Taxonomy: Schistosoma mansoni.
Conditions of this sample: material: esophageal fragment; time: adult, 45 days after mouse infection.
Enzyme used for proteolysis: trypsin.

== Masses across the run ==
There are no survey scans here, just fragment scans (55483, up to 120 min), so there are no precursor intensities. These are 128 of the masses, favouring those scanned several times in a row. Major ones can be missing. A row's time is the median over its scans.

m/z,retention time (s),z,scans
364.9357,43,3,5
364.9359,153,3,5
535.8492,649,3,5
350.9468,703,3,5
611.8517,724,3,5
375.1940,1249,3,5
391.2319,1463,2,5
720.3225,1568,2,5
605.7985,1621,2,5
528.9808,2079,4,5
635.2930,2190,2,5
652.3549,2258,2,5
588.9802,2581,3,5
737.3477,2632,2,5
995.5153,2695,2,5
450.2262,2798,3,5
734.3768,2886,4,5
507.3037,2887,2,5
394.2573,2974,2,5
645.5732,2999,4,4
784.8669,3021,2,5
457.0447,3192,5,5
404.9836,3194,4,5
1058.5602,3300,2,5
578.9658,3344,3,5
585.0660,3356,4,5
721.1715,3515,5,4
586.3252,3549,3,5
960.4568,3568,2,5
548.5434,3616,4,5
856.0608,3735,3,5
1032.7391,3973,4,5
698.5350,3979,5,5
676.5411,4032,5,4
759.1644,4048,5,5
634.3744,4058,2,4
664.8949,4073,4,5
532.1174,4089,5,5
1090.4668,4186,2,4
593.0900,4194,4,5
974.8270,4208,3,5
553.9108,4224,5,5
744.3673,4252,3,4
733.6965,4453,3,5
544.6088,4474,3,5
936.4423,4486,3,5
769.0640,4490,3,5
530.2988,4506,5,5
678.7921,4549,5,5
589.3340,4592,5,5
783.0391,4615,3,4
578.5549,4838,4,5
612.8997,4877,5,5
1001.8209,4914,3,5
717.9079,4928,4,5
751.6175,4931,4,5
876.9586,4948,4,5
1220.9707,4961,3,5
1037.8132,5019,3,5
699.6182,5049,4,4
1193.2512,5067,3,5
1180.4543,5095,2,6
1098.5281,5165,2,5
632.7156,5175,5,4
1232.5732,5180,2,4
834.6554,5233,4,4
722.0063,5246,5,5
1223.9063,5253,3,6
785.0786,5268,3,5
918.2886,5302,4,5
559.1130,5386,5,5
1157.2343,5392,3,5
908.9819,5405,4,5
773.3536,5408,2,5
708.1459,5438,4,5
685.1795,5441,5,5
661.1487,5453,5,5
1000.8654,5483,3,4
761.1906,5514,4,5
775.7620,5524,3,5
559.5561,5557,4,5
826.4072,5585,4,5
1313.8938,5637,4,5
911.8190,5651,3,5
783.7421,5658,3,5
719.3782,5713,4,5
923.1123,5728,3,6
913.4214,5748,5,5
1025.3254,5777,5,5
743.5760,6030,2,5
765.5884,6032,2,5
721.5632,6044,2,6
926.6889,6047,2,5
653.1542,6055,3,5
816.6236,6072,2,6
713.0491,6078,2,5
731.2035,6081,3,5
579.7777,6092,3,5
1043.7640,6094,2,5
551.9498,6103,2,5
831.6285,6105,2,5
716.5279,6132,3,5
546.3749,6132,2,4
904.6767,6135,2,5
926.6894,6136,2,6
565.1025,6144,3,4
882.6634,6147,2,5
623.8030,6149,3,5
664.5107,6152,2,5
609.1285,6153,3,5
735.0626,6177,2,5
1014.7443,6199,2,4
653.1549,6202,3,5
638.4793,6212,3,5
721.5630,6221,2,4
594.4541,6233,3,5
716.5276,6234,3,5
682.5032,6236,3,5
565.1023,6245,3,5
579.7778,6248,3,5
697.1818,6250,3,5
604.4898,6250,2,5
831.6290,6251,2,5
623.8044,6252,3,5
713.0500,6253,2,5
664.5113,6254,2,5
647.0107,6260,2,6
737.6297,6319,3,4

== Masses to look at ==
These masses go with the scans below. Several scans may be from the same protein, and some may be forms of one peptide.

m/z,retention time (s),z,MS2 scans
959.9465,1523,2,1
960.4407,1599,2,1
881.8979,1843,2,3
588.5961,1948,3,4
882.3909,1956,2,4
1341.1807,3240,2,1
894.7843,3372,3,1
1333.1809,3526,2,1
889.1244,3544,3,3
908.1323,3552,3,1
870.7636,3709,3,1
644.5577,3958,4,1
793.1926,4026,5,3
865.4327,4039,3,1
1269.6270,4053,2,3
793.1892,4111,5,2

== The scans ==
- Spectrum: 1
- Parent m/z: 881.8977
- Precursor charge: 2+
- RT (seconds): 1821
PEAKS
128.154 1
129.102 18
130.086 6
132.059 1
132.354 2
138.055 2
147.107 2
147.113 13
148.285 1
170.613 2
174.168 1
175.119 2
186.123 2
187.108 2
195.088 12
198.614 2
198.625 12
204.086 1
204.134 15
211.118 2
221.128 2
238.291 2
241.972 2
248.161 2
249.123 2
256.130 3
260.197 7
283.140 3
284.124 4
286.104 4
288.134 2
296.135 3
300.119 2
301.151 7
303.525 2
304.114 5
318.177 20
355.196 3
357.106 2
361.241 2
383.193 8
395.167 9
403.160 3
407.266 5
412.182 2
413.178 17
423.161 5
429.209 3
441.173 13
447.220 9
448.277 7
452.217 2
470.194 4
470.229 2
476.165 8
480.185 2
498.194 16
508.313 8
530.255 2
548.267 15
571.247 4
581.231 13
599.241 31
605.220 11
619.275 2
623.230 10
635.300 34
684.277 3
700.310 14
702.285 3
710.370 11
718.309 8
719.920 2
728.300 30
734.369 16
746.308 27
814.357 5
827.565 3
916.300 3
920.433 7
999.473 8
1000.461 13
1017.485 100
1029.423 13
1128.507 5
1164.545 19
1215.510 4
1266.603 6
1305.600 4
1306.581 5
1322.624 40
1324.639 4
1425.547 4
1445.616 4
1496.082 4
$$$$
Top hit: DSTHGTFPGEVSTENGK
Posterior probability: 99%
Fragment ions: y1-H2O at 129.10, y1-NH3 at 130.09, y1 at 147.11, y2-H2O at 186.12, y2-NH3 at 187.11, internal HG at 195.09, y2 at 204.13, internal TF-CO at 221.13, internal TF at 249.12, internal PGE at 284.12, b3-H2O at 286.10, internal THG at 296.14, y3-NH3 at 301.15, b3 at 304.11, y3 at 318.18, internal PGEV at 383.19, b8-H2O 2+ at 413.18, b4-H2O at 423.16, y4-H2O at 429.21, b4 at 441.17, y4 at 447.22, b5-H2O at 480.19, b5 at 498.19, y5-H2O at 530.26, y5 at 548.27, a6 at 571.25, b6-H2O at 581.23, b6 at 599.24, y6 at 635.30, b7-H2O at 728.30, y7 at 734.37, b7 at 746.31, y9 at 920.43, y10-H2O at 999.47, y10-NH3 at 1000.46, y10 at 1017.49, b10 at 1029.42, y11 at 1164.55, y13-NH3 at 1305.60, y13 at 1322.62, b14 at 1445.62

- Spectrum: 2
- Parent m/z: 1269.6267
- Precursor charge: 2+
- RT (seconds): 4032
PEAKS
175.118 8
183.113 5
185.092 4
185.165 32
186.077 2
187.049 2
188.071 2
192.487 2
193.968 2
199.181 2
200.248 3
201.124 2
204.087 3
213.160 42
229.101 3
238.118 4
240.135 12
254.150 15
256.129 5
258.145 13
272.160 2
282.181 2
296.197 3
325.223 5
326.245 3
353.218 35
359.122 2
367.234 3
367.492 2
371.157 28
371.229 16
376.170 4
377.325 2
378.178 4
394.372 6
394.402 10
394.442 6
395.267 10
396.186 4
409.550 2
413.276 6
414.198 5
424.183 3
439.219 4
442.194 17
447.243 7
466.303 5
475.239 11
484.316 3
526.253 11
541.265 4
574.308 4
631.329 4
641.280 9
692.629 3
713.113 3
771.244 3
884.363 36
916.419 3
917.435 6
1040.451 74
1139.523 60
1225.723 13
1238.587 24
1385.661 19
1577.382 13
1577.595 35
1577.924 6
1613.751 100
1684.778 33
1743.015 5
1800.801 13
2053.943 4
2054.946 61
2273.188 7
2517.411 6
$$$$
Top hit: VIISAPSADAPMFVVGVNEN[+0.9840]SYEK
Posterior probability: 98%
Fragment ions: internal IS-H2O at 183.11, internal PS at 185.09, a2 at 185.17, internal IS at 201.12, b2 at 213.16, internal PM at 229.10, internal SAP-H2O at 238.12, internal ISA-H2O at 254.15, internal SAP at 256.13, y2-H2O at 258.15, internal ISA at 272.16, b3 at 326.25, internal NEN[+0.9840] at 359.12, internal PSAD at 371.16, internal PMF at 376.17, b4-H2O at 395.27, b4 at 413.28, y3 at 439.22, internal PSADA at 442.19, b5-H2O at 466.30, internal PMFV at 475.24, b5 at 484.32, y4 at 526.25, internal PMFVV at 574.31, internal PMFVVG at 631.33, y5 at 641.28, y7 at 884.36, y9 at 1040.45, y10 at 1139.52, y11 at 1238.59, y12 at 1385.66, y14 at 1613.75, y15 at 1684.78, y19 at 2054.95

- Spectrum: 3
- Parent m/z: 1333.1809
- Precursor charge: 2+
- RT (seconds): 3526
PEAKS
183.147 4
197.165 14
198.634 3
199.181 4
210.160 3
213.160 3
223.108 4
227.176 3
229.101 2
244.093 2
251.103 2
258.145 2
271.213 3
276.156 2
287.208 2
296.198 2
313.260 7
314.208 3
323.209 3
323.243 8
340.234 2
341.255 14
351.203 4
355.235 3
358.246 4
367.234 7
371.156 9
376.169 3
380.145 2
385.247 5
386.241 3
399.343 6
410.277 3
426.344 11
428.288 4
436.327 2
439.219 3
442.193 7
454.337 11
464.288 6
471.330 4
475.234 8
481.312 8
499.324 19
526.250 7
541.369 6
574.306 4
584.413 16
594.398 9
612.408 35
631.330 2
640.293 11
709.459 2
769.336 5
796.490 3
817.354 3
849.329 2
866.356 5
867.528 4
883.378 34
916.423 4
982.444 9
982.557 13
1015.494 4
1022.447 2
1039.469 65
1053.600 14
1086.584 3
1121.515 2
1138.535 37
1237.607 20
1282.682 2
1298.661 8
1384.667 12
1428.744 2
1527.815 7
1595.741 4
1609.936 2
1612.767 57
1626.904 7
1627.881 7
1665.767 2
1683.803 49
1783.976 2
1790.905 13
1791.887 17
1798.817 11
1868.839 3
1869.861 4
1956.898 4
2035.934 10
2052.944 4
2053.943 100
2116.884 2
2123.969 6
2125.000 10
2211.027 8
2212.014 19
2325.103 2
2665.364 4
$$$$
Top hit: KVIISAPSADAPMFVVGVNENSYEK
Posterior probability: 99%
Fragment ions: internal II-CO at 199.18, b2-H2O at 210.16, internal VI at 213.16, internal SY-CO at 223.11, internal II at 227.18, internal PM at 229.10, internal NE at 244.09, internal SY at 251.10, y2-H2O at 258.15, y2 at 276.16, internal IIS-H2O at 296.20, a3 at 313.26, internal IIS at 314.21, b3-H2O at 323.24, b3 at 341.26, internal VVGV at 355.24, internal PSAD at 371.16, internal PMF at 376.17, internal SYE at 380.15, internal IISA at 385.25, a4 at 426.34, b4-H2O at 436.33, y3 at 439.22, internal PSADA at 442.19, b4 at 454.34, internal PMFV at 475.23, y4 at 526.25, b5 at 541.37, internal PMFVV at 574.31, a6 at 584.41, b6-H2O at 594.40, b6 at 612.41, internal PMFVVG at 631.33, y5 at 640.29, b7 at 709.46, y6 at 769.34, b8 at 796.49, y7-NH3 at 866.36, b9 at 867.53, y7 at 883.38, y8 at 982.44, b10 at 982.56, y9-NH3 at 1022.45, y9 at 1039.47, b11 at 1053.60, y10-NH3 at 1121.52, y10 at 1138.54, y11 at 1237.61, y12 at 1384.67, b14 at 1428.74, b15 at 1527.82, y14-NH3 at 1595.74, y14 at 1612.77, b16 at 1626.90, y15 at 1683.80, y16 at 1798.82, y17 at 1869.86, y18 at 1956.90, y19-H2O at 2035.93, y19 at 2053.94, y20 at 2125.00, y21 at 2212.01, y22 at 2325.10, parent at 2665.36

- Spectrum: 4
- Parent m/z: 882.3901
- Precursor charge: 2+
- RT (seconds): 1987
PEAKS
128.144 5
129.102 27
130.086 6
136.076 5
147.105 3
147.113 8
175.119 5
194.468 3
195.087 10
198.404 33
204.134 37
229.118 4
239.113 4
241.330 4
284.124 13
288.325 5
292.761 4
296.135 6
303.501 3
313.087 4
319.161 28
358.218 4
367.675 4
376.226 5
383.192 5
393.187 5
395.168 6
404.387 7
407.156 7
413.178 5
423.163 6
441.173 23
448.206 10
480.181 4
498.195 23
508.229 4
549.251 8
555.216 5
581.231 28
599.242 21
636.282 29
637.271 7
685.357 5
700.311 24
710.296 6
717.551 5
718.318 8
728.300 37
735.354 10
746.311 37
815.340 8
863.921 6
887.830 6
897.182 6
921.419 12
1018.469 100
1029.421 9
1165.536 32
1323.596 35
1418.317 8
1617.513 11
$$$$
Compared with scan 1, this peptide measures about 0.98 Da heavier. The peaks in common include that scan's b4, b5, b6, b7, b10, y1 and y2. Shifted by that mass: scan 1's y3 to 319.16, y4 to 448.21, y5 to 549.25, y6 to 636.28, y7 to 735.35.
Top hit: DSTHGTFPGEVSTEN[+0.9840]GK
Posterior probability: 99%
Fragment ions: y1-H2O at 129.10, y1-NH3 at 130.09, y1 at 147.11, internal HG at 195.09, y2 at 204.13, internal EV at 229.12, internal TH at 239.11, internal PGE at 284.12, internal THG at 296.14, y3 at 319.16, internal PGEV at 383.19, b8-H2O 2+ at 413.18, b4-H2O at 423.16, b4 at 441.17, y4 at 448.21, b5-H2O at 480.18, b5 at 498.20, y5 at 549.25, b6-H2O at 581.23, b6 at 599.24, y6 at 636.28, a7 at 718.32, b7-H2O at 728.30, y7 at 735.35, b7 at 746.31, y9 at 921.42, y10 at 1018.47, b10 at 1029.42, y11 at 1165.54, y13 at 1323.60

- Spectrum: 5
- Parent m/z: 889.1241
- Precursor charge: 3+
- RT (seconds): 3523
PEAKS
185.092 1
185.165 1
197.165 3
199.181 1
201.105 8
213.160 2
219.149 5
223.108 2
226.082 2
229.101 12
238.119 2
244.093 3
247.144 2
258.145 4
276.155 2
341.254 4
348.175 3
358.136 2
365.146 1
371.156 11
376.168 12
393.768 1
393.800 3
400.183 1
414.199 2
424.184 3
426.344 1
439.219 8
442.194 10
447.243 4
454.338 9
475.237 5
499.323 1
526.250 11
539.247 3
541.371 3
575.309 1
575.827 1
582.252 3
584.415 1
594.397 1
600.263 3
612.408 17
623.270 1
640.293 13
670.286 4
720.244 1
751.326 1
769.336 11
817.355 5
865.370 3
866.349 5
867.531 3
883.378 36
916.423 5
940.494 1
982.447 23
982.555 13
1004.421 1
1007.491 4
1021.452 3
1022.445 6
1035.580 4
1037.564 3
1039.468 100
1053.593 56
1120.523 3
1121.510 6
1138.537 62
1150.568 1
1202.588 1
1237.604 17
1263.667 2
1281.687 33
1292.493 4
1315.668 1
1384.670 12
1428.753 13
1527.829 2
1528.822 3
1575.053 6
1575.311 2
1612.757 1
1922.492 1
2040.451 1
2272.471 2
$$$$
The same neutral mass as scan 3, at another charge and at about the same time. The peaks in common include that scan's y6, y7, y8, y9, y10, y11, y12 and y14.
Top hit: KVIISAPSADAPMFVVGVNENSYEK
Posterior probability: 99%
Fragment ions: internal PS at 185.09, internal VI-CO at 185.17, internal PM-CO at 201.11, internal VI at 213.16, internal FV-CO at 219.15, internal NE-H2O at 226.08, internal PM at 229.10, internal NE at 244.09, internal FV at 247.14, y2-H2O at 258.15, y2 at 276.16, b3 at 341.25, internal NEN at 358.14, internal NSY at 365.15, internal PSAD at 371.16, y6-H2O 2+ at 376.17, internal GVNE at 400.18, a4 at 426.34, y3 at 439.22, y7 2+ at 442.19, b4 at 454.34, internal PMFV at 475.24, y4 at 526.25, internal PSADAP at 539.25, b5 at 541.37, b12 2+ at 575.83, a6 at 584.42, b6-H2O at 594.40, b6 at 612.41, y5-NH3 at 623.27, y5 at 640.29, y6-H2O at 751.33, y6 at 769.34, y7-H2O at 865.37, y7-NH3 at 866.35, b9 at 867.53, y7 at 883.38, b19-NH3 2+ at 940.49, y8 at 982.45, b10 at 982.56, y9-H2O at 1021.45, y9-NH3 at 1022.45, b11-H2O at 1035.58, y9 at 1039.47, b11 at 1053.59, y10-H2O at 1120.52, y10-NH3 at 1121.51, y10 at 1138.54, y11 at 1237.60, b13-H2O at 1263.67, b13 at 1281.69, y12 at 1384.67, b14 at 1428.75, b15 at 1527.83, y14 at 1612.76

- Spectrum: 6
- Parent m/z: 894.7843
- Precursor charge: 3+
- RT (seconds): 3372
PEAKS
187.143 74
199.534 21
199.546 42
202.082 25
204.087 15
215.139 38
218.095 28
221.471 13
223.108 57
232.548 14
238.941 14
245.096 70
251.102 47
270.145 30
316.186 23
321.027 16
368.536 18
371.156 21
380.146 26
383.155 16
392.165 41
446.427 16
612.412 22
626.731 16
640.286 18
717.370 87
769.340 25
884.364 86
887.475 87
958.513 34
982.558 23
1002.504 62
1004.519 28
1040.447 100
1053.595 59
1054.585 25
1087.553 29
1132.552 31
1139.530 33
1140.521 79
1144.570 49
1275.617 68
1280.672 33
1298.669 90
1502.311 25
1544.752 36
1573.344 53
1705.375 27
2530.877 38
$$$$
Compared with scan 5, the neutral mass is about 16.98 Da heavier. Shared peaks include scan 5's b6, b10, b11, y5 and y6.
Top hit: KVIISAPSADAPM[+15.9949]FVVGVN[+0.9840]ENSYEK
Posterior probability: 70%
Next best: KVIISAPSADAP[+15.9949]MFVVGVN[+0.9840]ENSYEK (15%)
These differ only in where the modification sits.
Fragment ions, assuming the first: internal PSAD at 371.16, internal SYE at 380.15, internal PM[+15.9949]F at 392.17, b6 at 612.41, y5 at 640.29, y6 at 769.34, y7 at 884.36, b10 at 982.56, y9 at 1040.45, b11 at 1053.60, y10 at 1139.53, b13-NH3 at 1280.67

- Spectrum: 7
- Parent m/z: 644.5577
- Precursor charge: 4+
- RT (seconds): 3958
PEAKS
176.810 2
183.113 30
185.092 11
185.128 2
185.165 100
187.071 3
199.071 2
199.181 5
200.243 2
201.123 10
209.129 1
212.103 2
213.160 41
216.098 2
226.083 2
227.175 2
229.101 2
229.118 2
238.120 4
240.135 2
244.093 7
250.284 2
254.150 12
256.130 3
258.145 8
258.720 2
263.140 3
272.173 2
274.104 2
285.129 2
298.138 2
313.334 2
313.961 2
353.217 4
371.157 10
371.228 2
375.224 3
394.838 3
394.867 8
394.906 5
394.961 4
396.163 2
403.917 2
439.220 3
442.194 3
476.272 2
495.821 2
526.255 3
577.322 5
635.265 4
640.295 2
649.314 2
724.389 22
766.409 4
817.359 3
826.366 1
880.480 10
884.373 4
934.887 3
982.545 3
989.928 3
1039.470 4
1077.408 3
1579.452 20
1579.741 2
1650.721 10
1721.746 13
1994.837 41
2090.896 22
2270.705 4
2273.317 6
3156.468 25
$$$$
Top hit: VIISAPSADAPMFVVGVNENSYEK, carrying a calcium ion in place of two protons (+37.947 Da) at an undetermined site
Posterior probability: 40%
Fragment ions: internal IS-H2O at 183.11, internal PS at 185.09, a2 at 185.17, internal AD at 187.07, internal II-CO at 199.18, internal IS at 201.12, b2 at 213.16, internal II at 227.18, internal PM at 229.10, internal SAP-H2O at 238.12, internal SAP at 256.13, y2-H2O at 258.15, internal SAD at 274.10, internal PSAD at 371.16, y3 at 439.22, internal PSADA at 442.19, y4 at 526.26, y5 at 640.30, y14-NH3 2+ at 817.36, y9 at 1077.41, y14 at 1650.72, y15 at 1721.75, y18 at 1994.84

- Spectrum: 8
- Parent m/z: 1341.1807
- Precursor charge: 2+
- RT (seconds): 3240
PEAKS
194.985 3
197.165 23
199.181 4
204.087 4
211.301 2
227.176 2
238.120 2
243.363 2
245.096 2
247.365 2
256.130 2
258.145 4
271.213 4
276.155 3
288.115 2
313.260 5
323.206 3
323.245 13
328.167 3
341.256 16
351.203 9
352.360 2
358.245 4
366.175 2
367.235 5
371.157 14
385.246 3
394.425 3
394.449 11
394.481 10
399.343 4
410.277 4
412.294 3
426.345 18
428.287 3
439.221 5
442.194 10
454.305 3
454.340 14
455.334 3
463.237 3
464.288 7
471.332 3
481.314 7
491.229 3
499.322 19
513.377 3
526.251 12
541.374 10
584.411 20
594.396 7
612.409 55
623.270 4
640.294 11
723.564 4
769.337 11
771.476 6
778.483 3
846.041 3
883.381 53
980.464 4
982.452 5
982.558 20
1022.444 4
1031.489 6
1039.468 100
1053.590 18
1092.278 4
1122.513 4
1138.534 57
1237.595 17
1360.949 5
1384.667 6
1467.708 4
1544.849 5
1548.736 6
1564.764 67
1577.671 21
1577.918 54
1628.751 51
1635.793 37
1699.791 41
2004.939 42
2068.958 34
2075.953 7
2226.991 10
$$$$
Compared with scan 5, the neutral mass is about 16.00 Da heavier. Recurring here: that scan's y5, y6, y7, y8, y9, y10, y11 and y12. Shifted by that mass: scan 5's y14 to 1628.75.
Top hit: KVIISAPSADAPM[+15.9949]FVVGVNENSYEK
Posterior probability: 99%
Fragment ions: internal II-CO at 199.18, internal II at 227.18, internal SAP-H2O at 238.12, internal PM[+15.9949] at 245.10, internal SAP at 256.13, y2-H2O at 258.15, y2 at 276.16, a3 at 313.26, b3-H2O at 323.25, b3 at 341.26, internal PSAD at 371.16, internal IISA at 385.25, a4 at 426.35, y3 at 439.22, internal PSADA at 442.19, b4 at 454.34, internal PM[+15.9949]FV at 491.23, a5 at 513.38, y4 at 526.25, b5 at 541.37, a6 at 584.41, b6-H2O at 594.40, b6 at 612.41, y5-NH3 at 623.27, y5 at 640.29, y6 at 769.34, b8-H2O at 778.48, y7 at 883.38, y8 at 982.45, b10 at 982.56, y9-NH3 at 1022.44, y9 at 1039.47, b11 at 1053.59, y10 at 1138.53, y11 at 1237.60, y12 at 1384.67, y13-CH4SO at 1467.71, y14-CH4SO at 1564.76, y14 at 1628.75, y15-CH4SO at 1635.79, y15 at 1699.79

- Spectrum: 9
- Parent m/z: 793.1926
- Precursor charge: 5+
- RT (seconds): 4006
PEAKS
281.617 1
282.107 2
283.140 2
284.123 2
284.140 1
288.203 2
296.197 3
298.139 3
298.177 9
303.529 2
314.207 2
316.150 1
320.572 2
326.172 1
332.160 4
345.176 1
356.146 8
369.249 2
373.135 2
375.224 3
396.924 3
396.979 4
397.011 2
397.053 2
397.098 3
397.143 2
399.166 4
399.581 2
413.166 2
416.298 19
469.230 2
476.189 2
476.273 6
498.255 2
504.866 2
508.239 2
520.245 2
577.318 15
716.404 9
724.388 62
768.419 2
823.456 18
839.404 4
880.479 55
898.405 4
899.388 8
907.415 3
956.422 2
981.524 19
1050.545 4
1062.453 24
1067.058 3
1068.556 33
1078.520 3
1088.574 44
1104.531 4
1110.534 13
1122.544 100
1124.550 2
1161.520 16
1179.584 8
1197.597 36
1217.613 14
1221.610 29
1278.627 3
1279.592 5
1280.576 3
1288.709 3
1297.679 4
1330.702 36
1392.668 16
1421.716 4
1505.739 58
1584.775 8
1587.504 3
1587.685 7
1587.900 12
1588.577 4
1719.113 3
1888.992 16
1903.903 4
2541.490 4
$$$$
Top hit: LISVHC[+57.0215]ERDPANIPWDKDGAEYVVESTGVFTTIDK
Posterior probability: 99%
Fragment ions: internal PAN at 283.14, internal DPA at 284.12, internal PW at 284.14, b3-H2O at 296.20, internal VES-H2O at 298.14, b3 at 314.21, internal VES at 316.15, internal STGV at 345.18, internal DGAE at 373.14, y3 at 375.22, internal PWD at 399.17, y4 at 476.27, b8 2+ at 498.26, y5 at 577.32, y6 at 724.39, y7 at 823.46, b7 at 839.40, y8 at 880.48, y9 at 981.52, y10-H2O at 1050.55, y10 at 1068.56, y20-H2O 2+ at 1078.52, b9 at 1110.53, y11-H2O at 1179.58, y11 at 1197.60, b11 at 1278.63, b12 at 1392.67, b13 at 1505.74, b14-H2O at 1584.78, b16 at 1903.90

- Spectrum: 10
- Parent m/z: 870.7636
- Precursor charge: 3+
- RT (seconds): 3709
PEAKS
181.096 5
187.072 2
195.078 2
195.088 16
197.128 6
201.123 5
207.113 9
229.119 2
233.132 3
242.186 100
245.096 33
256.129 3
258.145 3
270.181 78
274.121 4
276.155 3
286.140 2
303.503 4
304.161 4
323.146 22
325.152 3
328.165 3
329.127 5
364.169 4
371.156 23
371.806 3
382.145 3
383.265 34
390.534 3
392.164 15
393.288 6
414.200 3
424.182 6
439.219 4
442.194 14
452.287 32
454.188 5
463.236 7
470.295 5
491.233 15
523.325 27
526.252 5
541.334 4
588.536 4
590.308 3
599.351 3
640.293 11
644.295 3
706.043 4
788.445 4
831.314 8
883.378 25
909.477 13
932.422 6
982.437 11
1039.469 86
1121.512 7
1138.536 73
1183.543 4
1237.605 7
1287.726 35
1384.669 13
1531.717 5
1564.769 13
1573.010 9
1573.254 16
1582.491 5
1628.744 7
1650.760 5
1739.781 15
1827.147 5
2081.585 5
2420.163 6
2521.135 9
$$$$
Relative to scan 8, this peptide measures about 71.08 Da lighter. Recurring here: scan 8's y3, y4, y5, y7, y9, y10, y11 and y12. Shifted by that mass: that scan's b3 to 270.18 (b2 here), b4 to 383.27 (b3 here), b5 to 470.30 (b4 here), b6 to 541.33 (b5 here).
Top hit: [+57.0215]-VIISAPSADAPM[+15.9949]FVVGVNENSYEK
Posterior probability: 65%
Next best: [+57.0215]-VIISAPSADAP[+15.9949]MFVVGVNENSYEK (5%)
These differ only in where the modification sits.
Fragment ions, assuming the first: internal AD at 187.07, internal IS at 201.12, a2 at 242.19, internal PM[+15.9949] at 245.10, internal SAP at 256.13, y2-H2O at 258.15, b2 at 270.18, y2 at 276.16, internal PSAD at 371.16, b3 at 383.27, internal PM[+15.9949]F at 392.16, y3 at 439.22, y7 2+ at 442.19, b4-H2O at 452.29, b4 at 470.30, internal PM[+15.9949]FV at 491.23, b5-H2O at 523.33, y4 at 526.25, b5 at 541.33, y5 at 640.29, y7 at 883.38, y9 at 1039.47, y10-NH3 at 1121.51, y10 at 1138.54, y11 at 1237.61, y12 at 1384.67, y13 at 1531.72, y14-CH4SO at 1564.77

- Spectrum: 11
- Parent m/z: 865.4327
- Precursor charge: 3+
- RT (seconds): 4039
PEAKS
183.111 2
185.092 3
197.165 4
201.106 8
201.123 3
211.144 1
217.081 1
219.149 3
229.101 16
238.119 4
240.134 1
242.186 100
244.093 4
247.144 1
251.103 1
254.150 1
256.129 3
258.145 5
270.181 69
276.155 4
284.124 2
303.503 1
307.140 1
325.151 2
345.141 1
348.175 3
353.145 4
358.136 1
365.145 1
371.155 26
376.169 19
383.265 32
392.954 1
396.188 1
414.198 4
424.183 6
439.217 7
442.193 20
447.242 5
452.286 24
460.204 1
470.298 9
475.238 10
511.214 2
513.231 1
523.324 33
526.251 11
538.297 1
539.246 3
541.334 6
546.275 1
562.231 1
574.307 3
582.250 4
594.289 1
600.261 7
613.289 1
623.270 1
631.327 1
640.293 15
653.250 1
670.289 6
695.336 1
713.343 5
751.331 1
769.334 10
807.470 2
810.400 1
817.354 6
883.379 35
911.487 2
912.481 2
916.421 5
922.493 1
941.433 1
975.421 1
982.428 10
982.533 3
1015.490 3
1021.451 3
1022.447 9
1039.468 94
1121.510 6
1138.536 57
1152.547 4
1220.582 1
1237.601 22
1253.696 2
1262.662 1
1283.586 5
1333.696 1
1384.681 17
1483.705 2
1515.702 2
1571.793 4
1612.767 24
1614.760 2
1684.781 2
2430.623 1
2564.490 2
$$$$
Relative to scan 3, this peptide measures about 71.07 Da lighter. The peaks in common include that scan's y5, y6, y7, y9, y10, y11, y12 and y14. Moved by the same mass: that scan's b3 to 270.18 (b2 here), b4 to 383.27 (b3 here), b5 to 470.30 (b4 here), b6 to 541.33 (b5 here), b10 to 911.49 (b9 here).
Top hit: [+57.0215]-VIISAPSADAPMFVVGVNENSYEK
Posterior probability: 70%
Fragment ions: internal IS-H2O at 183.11, internal PS at 185.09, internal PM-CO at 201.11, internal IS at 201.12, internal FV-CO at 219.15, internal PM at 229.10, internal SAP-H2O at 238.12, a2 at 242.19, internal NE at 244.09, internal FV at 247.14, internal SY at 251.10, internal SAP at 256.13, y2-H2O at 258.15, b2 at 270.18, y2 at 276.16, internal DAP at 284.12, internal SADA at 345.14, internal NEN at 358.14, internal NSY at 365.15, internal PSAD at 371.16, y6-H2O 2+ at 376.17, b3 at 383.27, y3 at 439.22, y7 2+ at 442.19, b4-H2O at 452.29, b4 at 470.30, internal PMFV at 475.24, b5-H2O at 523.32, y4 at 526.25, internal PSADAP at 539.25, b5 at 541.33, internal PMFVV at 574.31, y5-NH3 at 623.27, internal PMFVVG at 631.33, y5 at 640.29, y6-H2O at 751.33, y6 at 769.33, y7 at 883.38, b9 at 911.49, y9-H2O at 1021.45, y9-NH3 at 1022.45, y9 at 1039.47, y10-NH3 at 1121.51, y10 at 1138.54, y11-NH3 at 1220.58, y11 at 1237.60, y12 at 1384.68, y13 at 1515.70, y14 at 1612.77

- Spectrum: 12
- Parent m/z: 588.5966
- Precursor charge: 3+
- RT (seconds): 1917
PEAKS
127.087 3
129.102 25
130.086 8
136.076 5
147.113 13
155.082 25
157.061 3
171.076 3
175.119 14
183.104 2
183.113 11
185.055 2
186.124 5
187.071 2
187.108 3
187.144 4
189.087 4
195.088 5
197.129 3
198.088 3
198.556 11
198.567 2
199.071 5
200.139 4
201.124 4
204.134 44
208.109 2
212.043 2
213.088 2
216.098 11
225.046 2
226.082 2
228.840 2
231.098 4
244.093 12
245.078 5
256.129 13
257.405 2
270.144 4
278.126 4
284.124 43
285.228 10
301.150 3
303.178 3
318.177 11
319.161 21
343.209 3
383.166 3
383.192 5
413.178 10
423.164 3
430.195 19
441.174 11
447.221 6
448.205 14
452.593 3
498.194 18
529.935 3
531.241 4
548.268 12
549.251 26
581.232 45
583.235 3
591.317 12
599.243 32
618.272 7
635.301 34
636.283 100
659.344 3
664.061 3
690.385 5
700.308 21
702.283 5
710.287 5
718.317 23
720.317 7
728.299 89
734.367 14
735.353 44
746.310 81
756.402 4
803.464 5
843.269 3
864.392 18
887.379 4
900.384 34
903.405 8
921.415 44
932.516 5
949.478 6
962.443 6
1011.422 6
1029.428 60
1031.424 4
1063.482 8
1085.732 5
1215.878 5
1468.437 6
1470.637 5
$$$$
The same neutral mass as scan 4, at another charge. Recurring here: scan 4's y1, y2, y3, y4, y5, y6, y7 and y9.
Top hit: DSTHGTFPGEVSTEN[+0.9840]GK
Posterior probability: 99%
Fragment ions: internal PG-CO at 127.09, y1-H2O at 129.10, y1-NH3 at 130.09, y1 at 147.11, internal PG at 155.08, internal ST-H2O at 171.08, b2-H2O at 185.06, y2-H2O at 186.12, internal GE at 187.07, y2-NH3 at 187.11, internal ST at 189.09, internal HG at 195.09, y2 at 204.13, internal TE-H2O at 213.09, internal TE at 231.10, internal EN[+0.9840] at 245.08, internal PGE at 284.12, y3-H2O at 301.15, y3 at 319.16, internal STHG at 383.17, internal PGEV at 383.19, b8-H2O 2+ at 413.18, b4-H2O at 423.16, y4-H2O at 430.20, b4 at 441.17, y4 at 448.21, b5 at 498.19, y5-H2O at 531.24, y5 at 549.25, b6-H2O at 581.23, b6 at 599.24, y6-H2O at 618.27, y6 at 636.28, a7 at 718.32, b7-H2O at 728.30, y7 at 735.35, b7 at 746.31, y8 at 864.39, b9 at 900.38, y9-H2O at 903.41, y9 at 921.42, b10-H2O at 1011.42, b10 at 1029.43

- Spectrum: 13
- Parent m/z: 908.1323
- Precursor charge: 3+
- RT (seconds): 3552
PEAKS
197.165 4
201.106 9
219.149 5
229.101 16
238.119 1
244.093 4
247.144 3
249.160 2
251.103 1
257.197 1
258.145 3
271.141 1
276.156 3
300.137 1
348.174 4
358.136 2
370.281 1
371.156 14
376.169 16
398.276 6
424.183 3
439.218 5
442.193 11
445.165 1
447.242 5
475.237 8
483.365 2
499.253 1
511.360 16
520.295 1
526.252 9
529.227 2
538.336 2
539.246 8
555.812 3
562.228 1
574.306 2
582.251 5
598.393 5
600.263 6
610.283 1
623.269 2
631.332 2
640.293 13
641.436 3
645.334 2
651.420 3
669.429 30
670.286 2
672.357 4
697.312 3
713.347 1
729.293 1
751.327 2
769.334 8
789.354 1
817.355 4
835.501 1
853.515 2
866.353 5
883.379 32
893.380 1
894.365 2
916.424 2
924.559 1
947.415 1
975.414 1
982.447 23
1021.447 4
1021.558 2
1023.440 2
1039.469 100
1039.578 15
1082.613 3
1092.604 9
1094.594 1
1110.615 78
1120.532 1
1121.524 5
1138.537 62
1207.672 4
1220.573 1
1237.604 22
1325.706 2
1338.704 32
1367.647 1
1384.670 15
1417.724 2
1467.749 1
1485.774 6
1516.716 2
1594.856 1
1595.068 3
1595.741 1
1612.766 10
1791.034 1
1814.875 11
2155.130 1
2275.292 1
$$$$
Against scan 5, the neutral mass is about 57.02 Da heavier. The peaks in common include scan 5's y7, y7 2+, y8, y9, y10, y11, y12 and y14. Moved by the same mass: that scan's b3 to 398.28, b4 to 511.36, b5 to 598.39, b6 to 669.43, b9 to 924.56.
Top hit: [+57.0215]-KVIISAPSADAPMFVVGVNENSYEK
Posterior probability: 55%
Next best: K[+57.0215]VIISAPSADAPMFVVGVNENSYEK (10%)
These differ only in where the modification sits.
Fragment ions, assuming the first: internal PM-CO at 201.11, internal FV-CO at 219.15, internal PM at 229.10, internal NE at 244.09, internal FV at 247.14, internal SY at 251.10, a2 at 257.20, y2-H2O at 258.15, internal GVN at 271.14, y2 at 276.16, internal APM at 300.14, internal NEN at 358.14, a3 at 370.28, internal PSAD at 371.16, y6-H2O 2+ at 376.17, b3 at 398.28, y3 at 439.22, y7 2+ at 442.19, internal NENS at 445.17, internal PMFV at 475.24, a4 at 483.37, b4 at 511.36, b10 2+ at 520.30, y4 at 526.25, internal PSADAP at 539.25, b11 2+ at 555.81, internal PMFVV at 574.31, b5 at 598.39, y5-NH3 at 623.27, y5 at 640.29, a6 at 641.44, b6-H2O at 651.42, b6 at 669.43, y6-H2O at 751.33, y6 at 769.33, b8-H2O at 835.50, b8 at 853.52, y7-NH3 at 866.35, y7 at 883.38, b9 at 924.56, y8 at 982.45, b10-H2O at 1021.56, y9 at 1039.47, b10 at 1039.58, b11-H2O at 1092.60, b11 at 1110.62, y10-H2O at 1120.53, y10 at 1138.54, b12 at 1207.67, y11-NH3 at 1220.57, y11 at 1237.60, b13 at 1338.70, y12-NH3 at 1367.65, y12 at 1384.67, b14 at 1485.77, y14-NH3 at 1595.74, y14 at 1612.77

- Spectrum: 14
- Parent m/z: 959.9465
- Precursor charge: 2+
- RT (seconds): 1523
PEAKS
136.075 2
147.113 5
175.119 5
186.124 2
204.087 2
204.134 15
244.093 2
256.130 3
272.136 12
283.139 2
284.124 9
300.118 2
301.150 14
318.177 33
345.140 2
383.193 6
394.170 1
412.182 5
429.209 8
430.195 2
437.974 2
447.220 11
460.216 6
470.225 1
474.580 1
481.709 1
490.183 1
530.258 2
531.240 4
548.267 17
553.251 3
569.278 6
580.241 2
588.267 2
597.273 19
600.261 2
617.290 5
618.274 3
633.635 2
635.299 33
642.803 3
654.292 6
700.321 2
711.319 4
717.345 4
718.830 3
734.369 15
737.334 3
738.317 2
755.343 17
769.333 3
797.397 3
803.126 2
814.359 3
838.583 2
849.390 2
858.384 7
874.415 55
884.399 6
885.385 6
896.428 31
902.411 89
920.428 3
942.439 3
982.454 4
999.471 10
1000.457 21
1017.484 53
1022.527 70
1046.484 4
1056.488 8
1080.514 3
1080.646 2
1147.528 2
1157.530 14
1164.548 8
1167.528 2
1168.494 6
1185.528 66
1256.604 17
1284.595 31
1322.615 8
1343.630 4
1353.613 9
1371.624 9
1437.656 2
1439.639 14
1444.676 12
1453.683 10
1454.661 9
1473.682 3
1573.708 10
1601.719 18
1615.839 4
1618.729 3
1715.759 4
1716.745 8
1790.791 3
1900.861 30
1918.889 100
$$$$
Relative to scan 1, this peptide measures about 156.10 Da heavier. Shared peaks include that scan's y4, y5, y6, y7, y9, y10, y11 and y13. Moved by the same mass: scan 1's b3 to 460.22 (b4 here), b4 to 597.27 (b5 here), b5 to 654.29 (b6 here), b6 to 755.34 (b7 here), b7 to 902.41 (b8 here).
Top hit: RDSTHGTFPGEVSTENGK
Posterior probability: 99%
Fragment ions: y1 at 147.11, y2-H2O at 186.12, y2 at 204.13, internal EN at 244.09, b2 at 272.14, internal PGE at 284.12, y3-NH3 at 301.15, y3 at 318.18, internal TEN at 345.14, internal PGEV at 383.19, y4-H2O at 429.21, y4-NH3 at 430.20, y4 at 447.22, b4 at 460.22, internal PGEVS at 470.23, y5-H2O at 530.26, y5-NH3 at 531.24, y5 at 548.27, a5 at 569.28, b5 at 597.27, y6-H2O at 617.29, y6-NH3 at 618.27, y6 at 635.30, b12 2+ at 642.80, b6 at 654.29, y7-NH3 at 717.35, y7 at 734.37, b7-H2O at 737.33, b7-NH3 at 738.32, b7 at 755.34, b16 2+ at 858.38, a8 at 874.42, b8-H2O at 884.40, b8-NH3 at 885.39, b8 at 902.41, y9 at 920.43, b9 at 999.47, y10-NH3 at 1000.46, y10 at 1017.48, b10 at 1056.49, y11-NH3 at 1147.53, a11 at 1157.53, y11 at 1164.55, b11-H2O at 1167.53, b11-NH3 at 1168.49, b11 at 1185.53, a12 at 1256.60, b12 at 1284.60, y13 at 1322.62, a13 at 1343.63, b13-H2O at 1353.61, b13 at 1371.62, b14-H2O at 1454.66, b15 at 1601.72, b16 at 1715.76, parent at 1918.89

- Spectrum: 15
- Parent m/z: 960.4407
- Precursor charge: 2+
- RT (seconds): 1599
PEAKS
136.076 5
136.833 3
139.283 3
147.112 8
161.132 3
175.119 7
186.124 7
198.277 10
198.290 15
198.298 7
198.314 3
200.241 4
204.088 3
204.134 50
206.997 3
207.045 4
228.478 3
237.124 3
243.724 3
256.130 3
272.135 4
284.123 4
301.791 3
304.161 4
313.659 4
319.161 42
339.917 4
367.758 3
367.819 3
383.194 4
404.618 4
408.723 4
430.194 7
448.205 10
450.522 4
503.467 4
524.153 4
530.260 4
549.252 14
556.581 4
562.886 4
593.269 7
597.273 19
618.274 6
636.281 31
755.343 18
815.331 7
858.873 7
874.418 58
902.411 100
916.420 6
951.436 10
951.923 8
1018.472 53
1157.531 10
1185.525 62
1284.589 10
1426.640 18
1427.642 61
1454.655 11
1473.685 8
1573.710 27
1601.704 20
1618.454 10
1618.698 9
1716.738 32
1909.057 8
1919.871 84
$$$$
Compared with scan 14, this peptide measures about 0.99 Da heavier. Shared peaks include that scan's b5, b7, b8, b11, b12, b15, y1 and y2. Moved by the same mass, divided by the ion's charge: that scan's b16 to 1716.74, b16 2+ to 858.87, y3 to 319.16, y4 to 448.21, y5 to 549.25.
Top hit: RDSTHGTFPGEVSTEN[+0.9840]GK
Posterior probability: 99%
Fragment ions: y1 at 147.11, y2-H2O at 186.12, y2 at 204.13, b2 at 272.14, internal PGE at 284.12, y3 at 319.16, internal PGEV at 383.19, y4-H2O at 430.19, y4 at 448.21, y5 at 549.25, b11 2+ at 593.27, b5 at 597.27, y6-H2O at 618.27, y6 at 636.28, b7 at 755.34, b16 2+ at 858.87, a8 at 874.42, b8 at 902.41, parent-H2O 2+ at 951.44, parent-NH3 2+ at 951.92, y10 at 1018.47, a11 at 1157.53, b11 at 1185.53, b12 at 1284.59, b14-H2O at 1454.66, b15 at 1601.70, b16 at 1716.74, parent at 1919.87

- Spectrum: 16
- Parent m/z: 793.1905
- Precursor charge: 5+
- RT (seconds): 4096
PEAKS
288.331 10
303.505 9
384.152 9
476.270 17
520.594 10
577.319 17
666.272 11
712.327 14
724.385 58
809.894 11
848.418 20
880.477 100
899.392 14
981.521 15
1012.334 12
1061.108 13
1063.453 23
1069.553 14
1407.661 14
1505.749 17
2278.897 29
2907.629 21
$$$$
The same precursor as scan 9, but 2 min later. Shared peaks include that scan's b13, y4, y5, y6, y8 and y9.
Top hit: LISVHC[+57.0215]ERDPANIPWDKDGAEYVVESTGVFTTIDK
Posterior probability: 60%
Fragment ions: y4 at 476.27, y5 at 577.32, y6 at 724.39, y8 at 880.48, y9 at 981.52, b13 at 1505.75

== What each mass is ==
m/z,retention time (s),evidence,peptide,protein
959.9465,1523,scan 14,RDSTHGTFPGEVSTENGK,Glyceraldehyde-3-phosphate dehydrogenase (P20287)
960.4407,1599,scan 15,RDSTHGTFPGEVSTEN[+0.9840]GK,Glyceraldehyde-3-phosphate dehydrogenase (P20287)
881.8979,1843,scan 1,DSTHGTFPGEVSTENGK,Glyceraldehyde-3-phosphate dehydrogenase (P20287)
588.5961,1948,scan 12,DSTHGTFPGEVSTEN[+0.9840]GK,Glyceraldehyde-3-phosphate dehydrogenase (P20287)
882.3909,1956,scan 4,DSTHGTFPGEVSTEN[+0.9840]GK,Glyceraldehyde-3-phosphate dehydrogenase (P20287)
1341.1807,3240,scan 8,KVIISAPSADAPM[+15.9949]FVVGVNENSYEK,Glyceraldehyde-3-phosphate dehydrogenase (P20287)
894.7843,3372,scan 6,KVIISAPSADAPM[+15.9949]FVVGVN[+0.9840]ENSYEK (site uncertain),Glyceraldehyde-3-phosphate dehydrogenase (P20287)
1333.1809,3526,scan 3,KVIISAPSADAPMFVVGVNENSYEK,Glyceraldehyde-3-phosphate dehydrogenase (P20287)
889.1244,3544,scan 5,KVIISAPSADAPMFVVGVNENSYEK,Glyceraldehyde-3-phosphate dehydrogenase (P20287)
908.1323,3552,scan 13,[+57.0215]-KVIISAPSADAPMFVVGVNENSYEK (uncertain),"Glyceraldehyde-3-phosphate dehydrogenase (P20287), if the peptide is right"
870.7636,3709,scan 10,[+57.0215]-VIISAPSADAPM[+15.9949]FVVGVNENSYEK (uncertain),"Glyceraldehyde-3-phosphate dehydrogenase (P20287), if the peptide is right"
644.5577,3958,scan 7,"VIISAPSADAPMFVVGVNENSYEK and a calcium ion in place of two protons (+37.947 Da), position not fixed by the fragments (only a guess)","Glyceraldehyde-3-phosphate dehydrogenase (P20287), if the peptide is right"
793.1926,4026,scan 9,LISVHC[+57.0215]ERDPANIPWDKDGAEYVVESTGVFTTIDK,Glyceraldehyde-3-phosphate dehydrogenase (P20287)
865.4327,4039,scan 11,[+57.0215]-VIISAPSADAPMFVVGVNENSYEK (uncertain),"Glyceraldehyde-3-phosphate dehydrogenase (P20287), if the peptide is right"
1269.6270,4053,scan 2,VIISAPSADAPMFVVGVNEN[+0.9840]SYEK,Glyceraldehyde-3-phosphate dehydrogenase (P20287)
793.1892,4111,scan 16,LISVHC[+57.0215]ERDPANIPWDKDGAEYVVESTGVFTTIDK (uncertain),"Glyceraldehyde-3-phosphate dehydrogenase (P20287), if the peptide is right"

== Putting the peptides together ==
- Scans 1, 2, 3, 4, 5, 6, 8, 9, 12, 14 and 15: 5 peptides of Glyceraldehyde-3-phosphate dehydrogenase (P20287). These scans cover residues 49-66, 73-107 and 119-143 of its 338 residues. Scans 7, 10, 11, 13 and 16 may belong here too.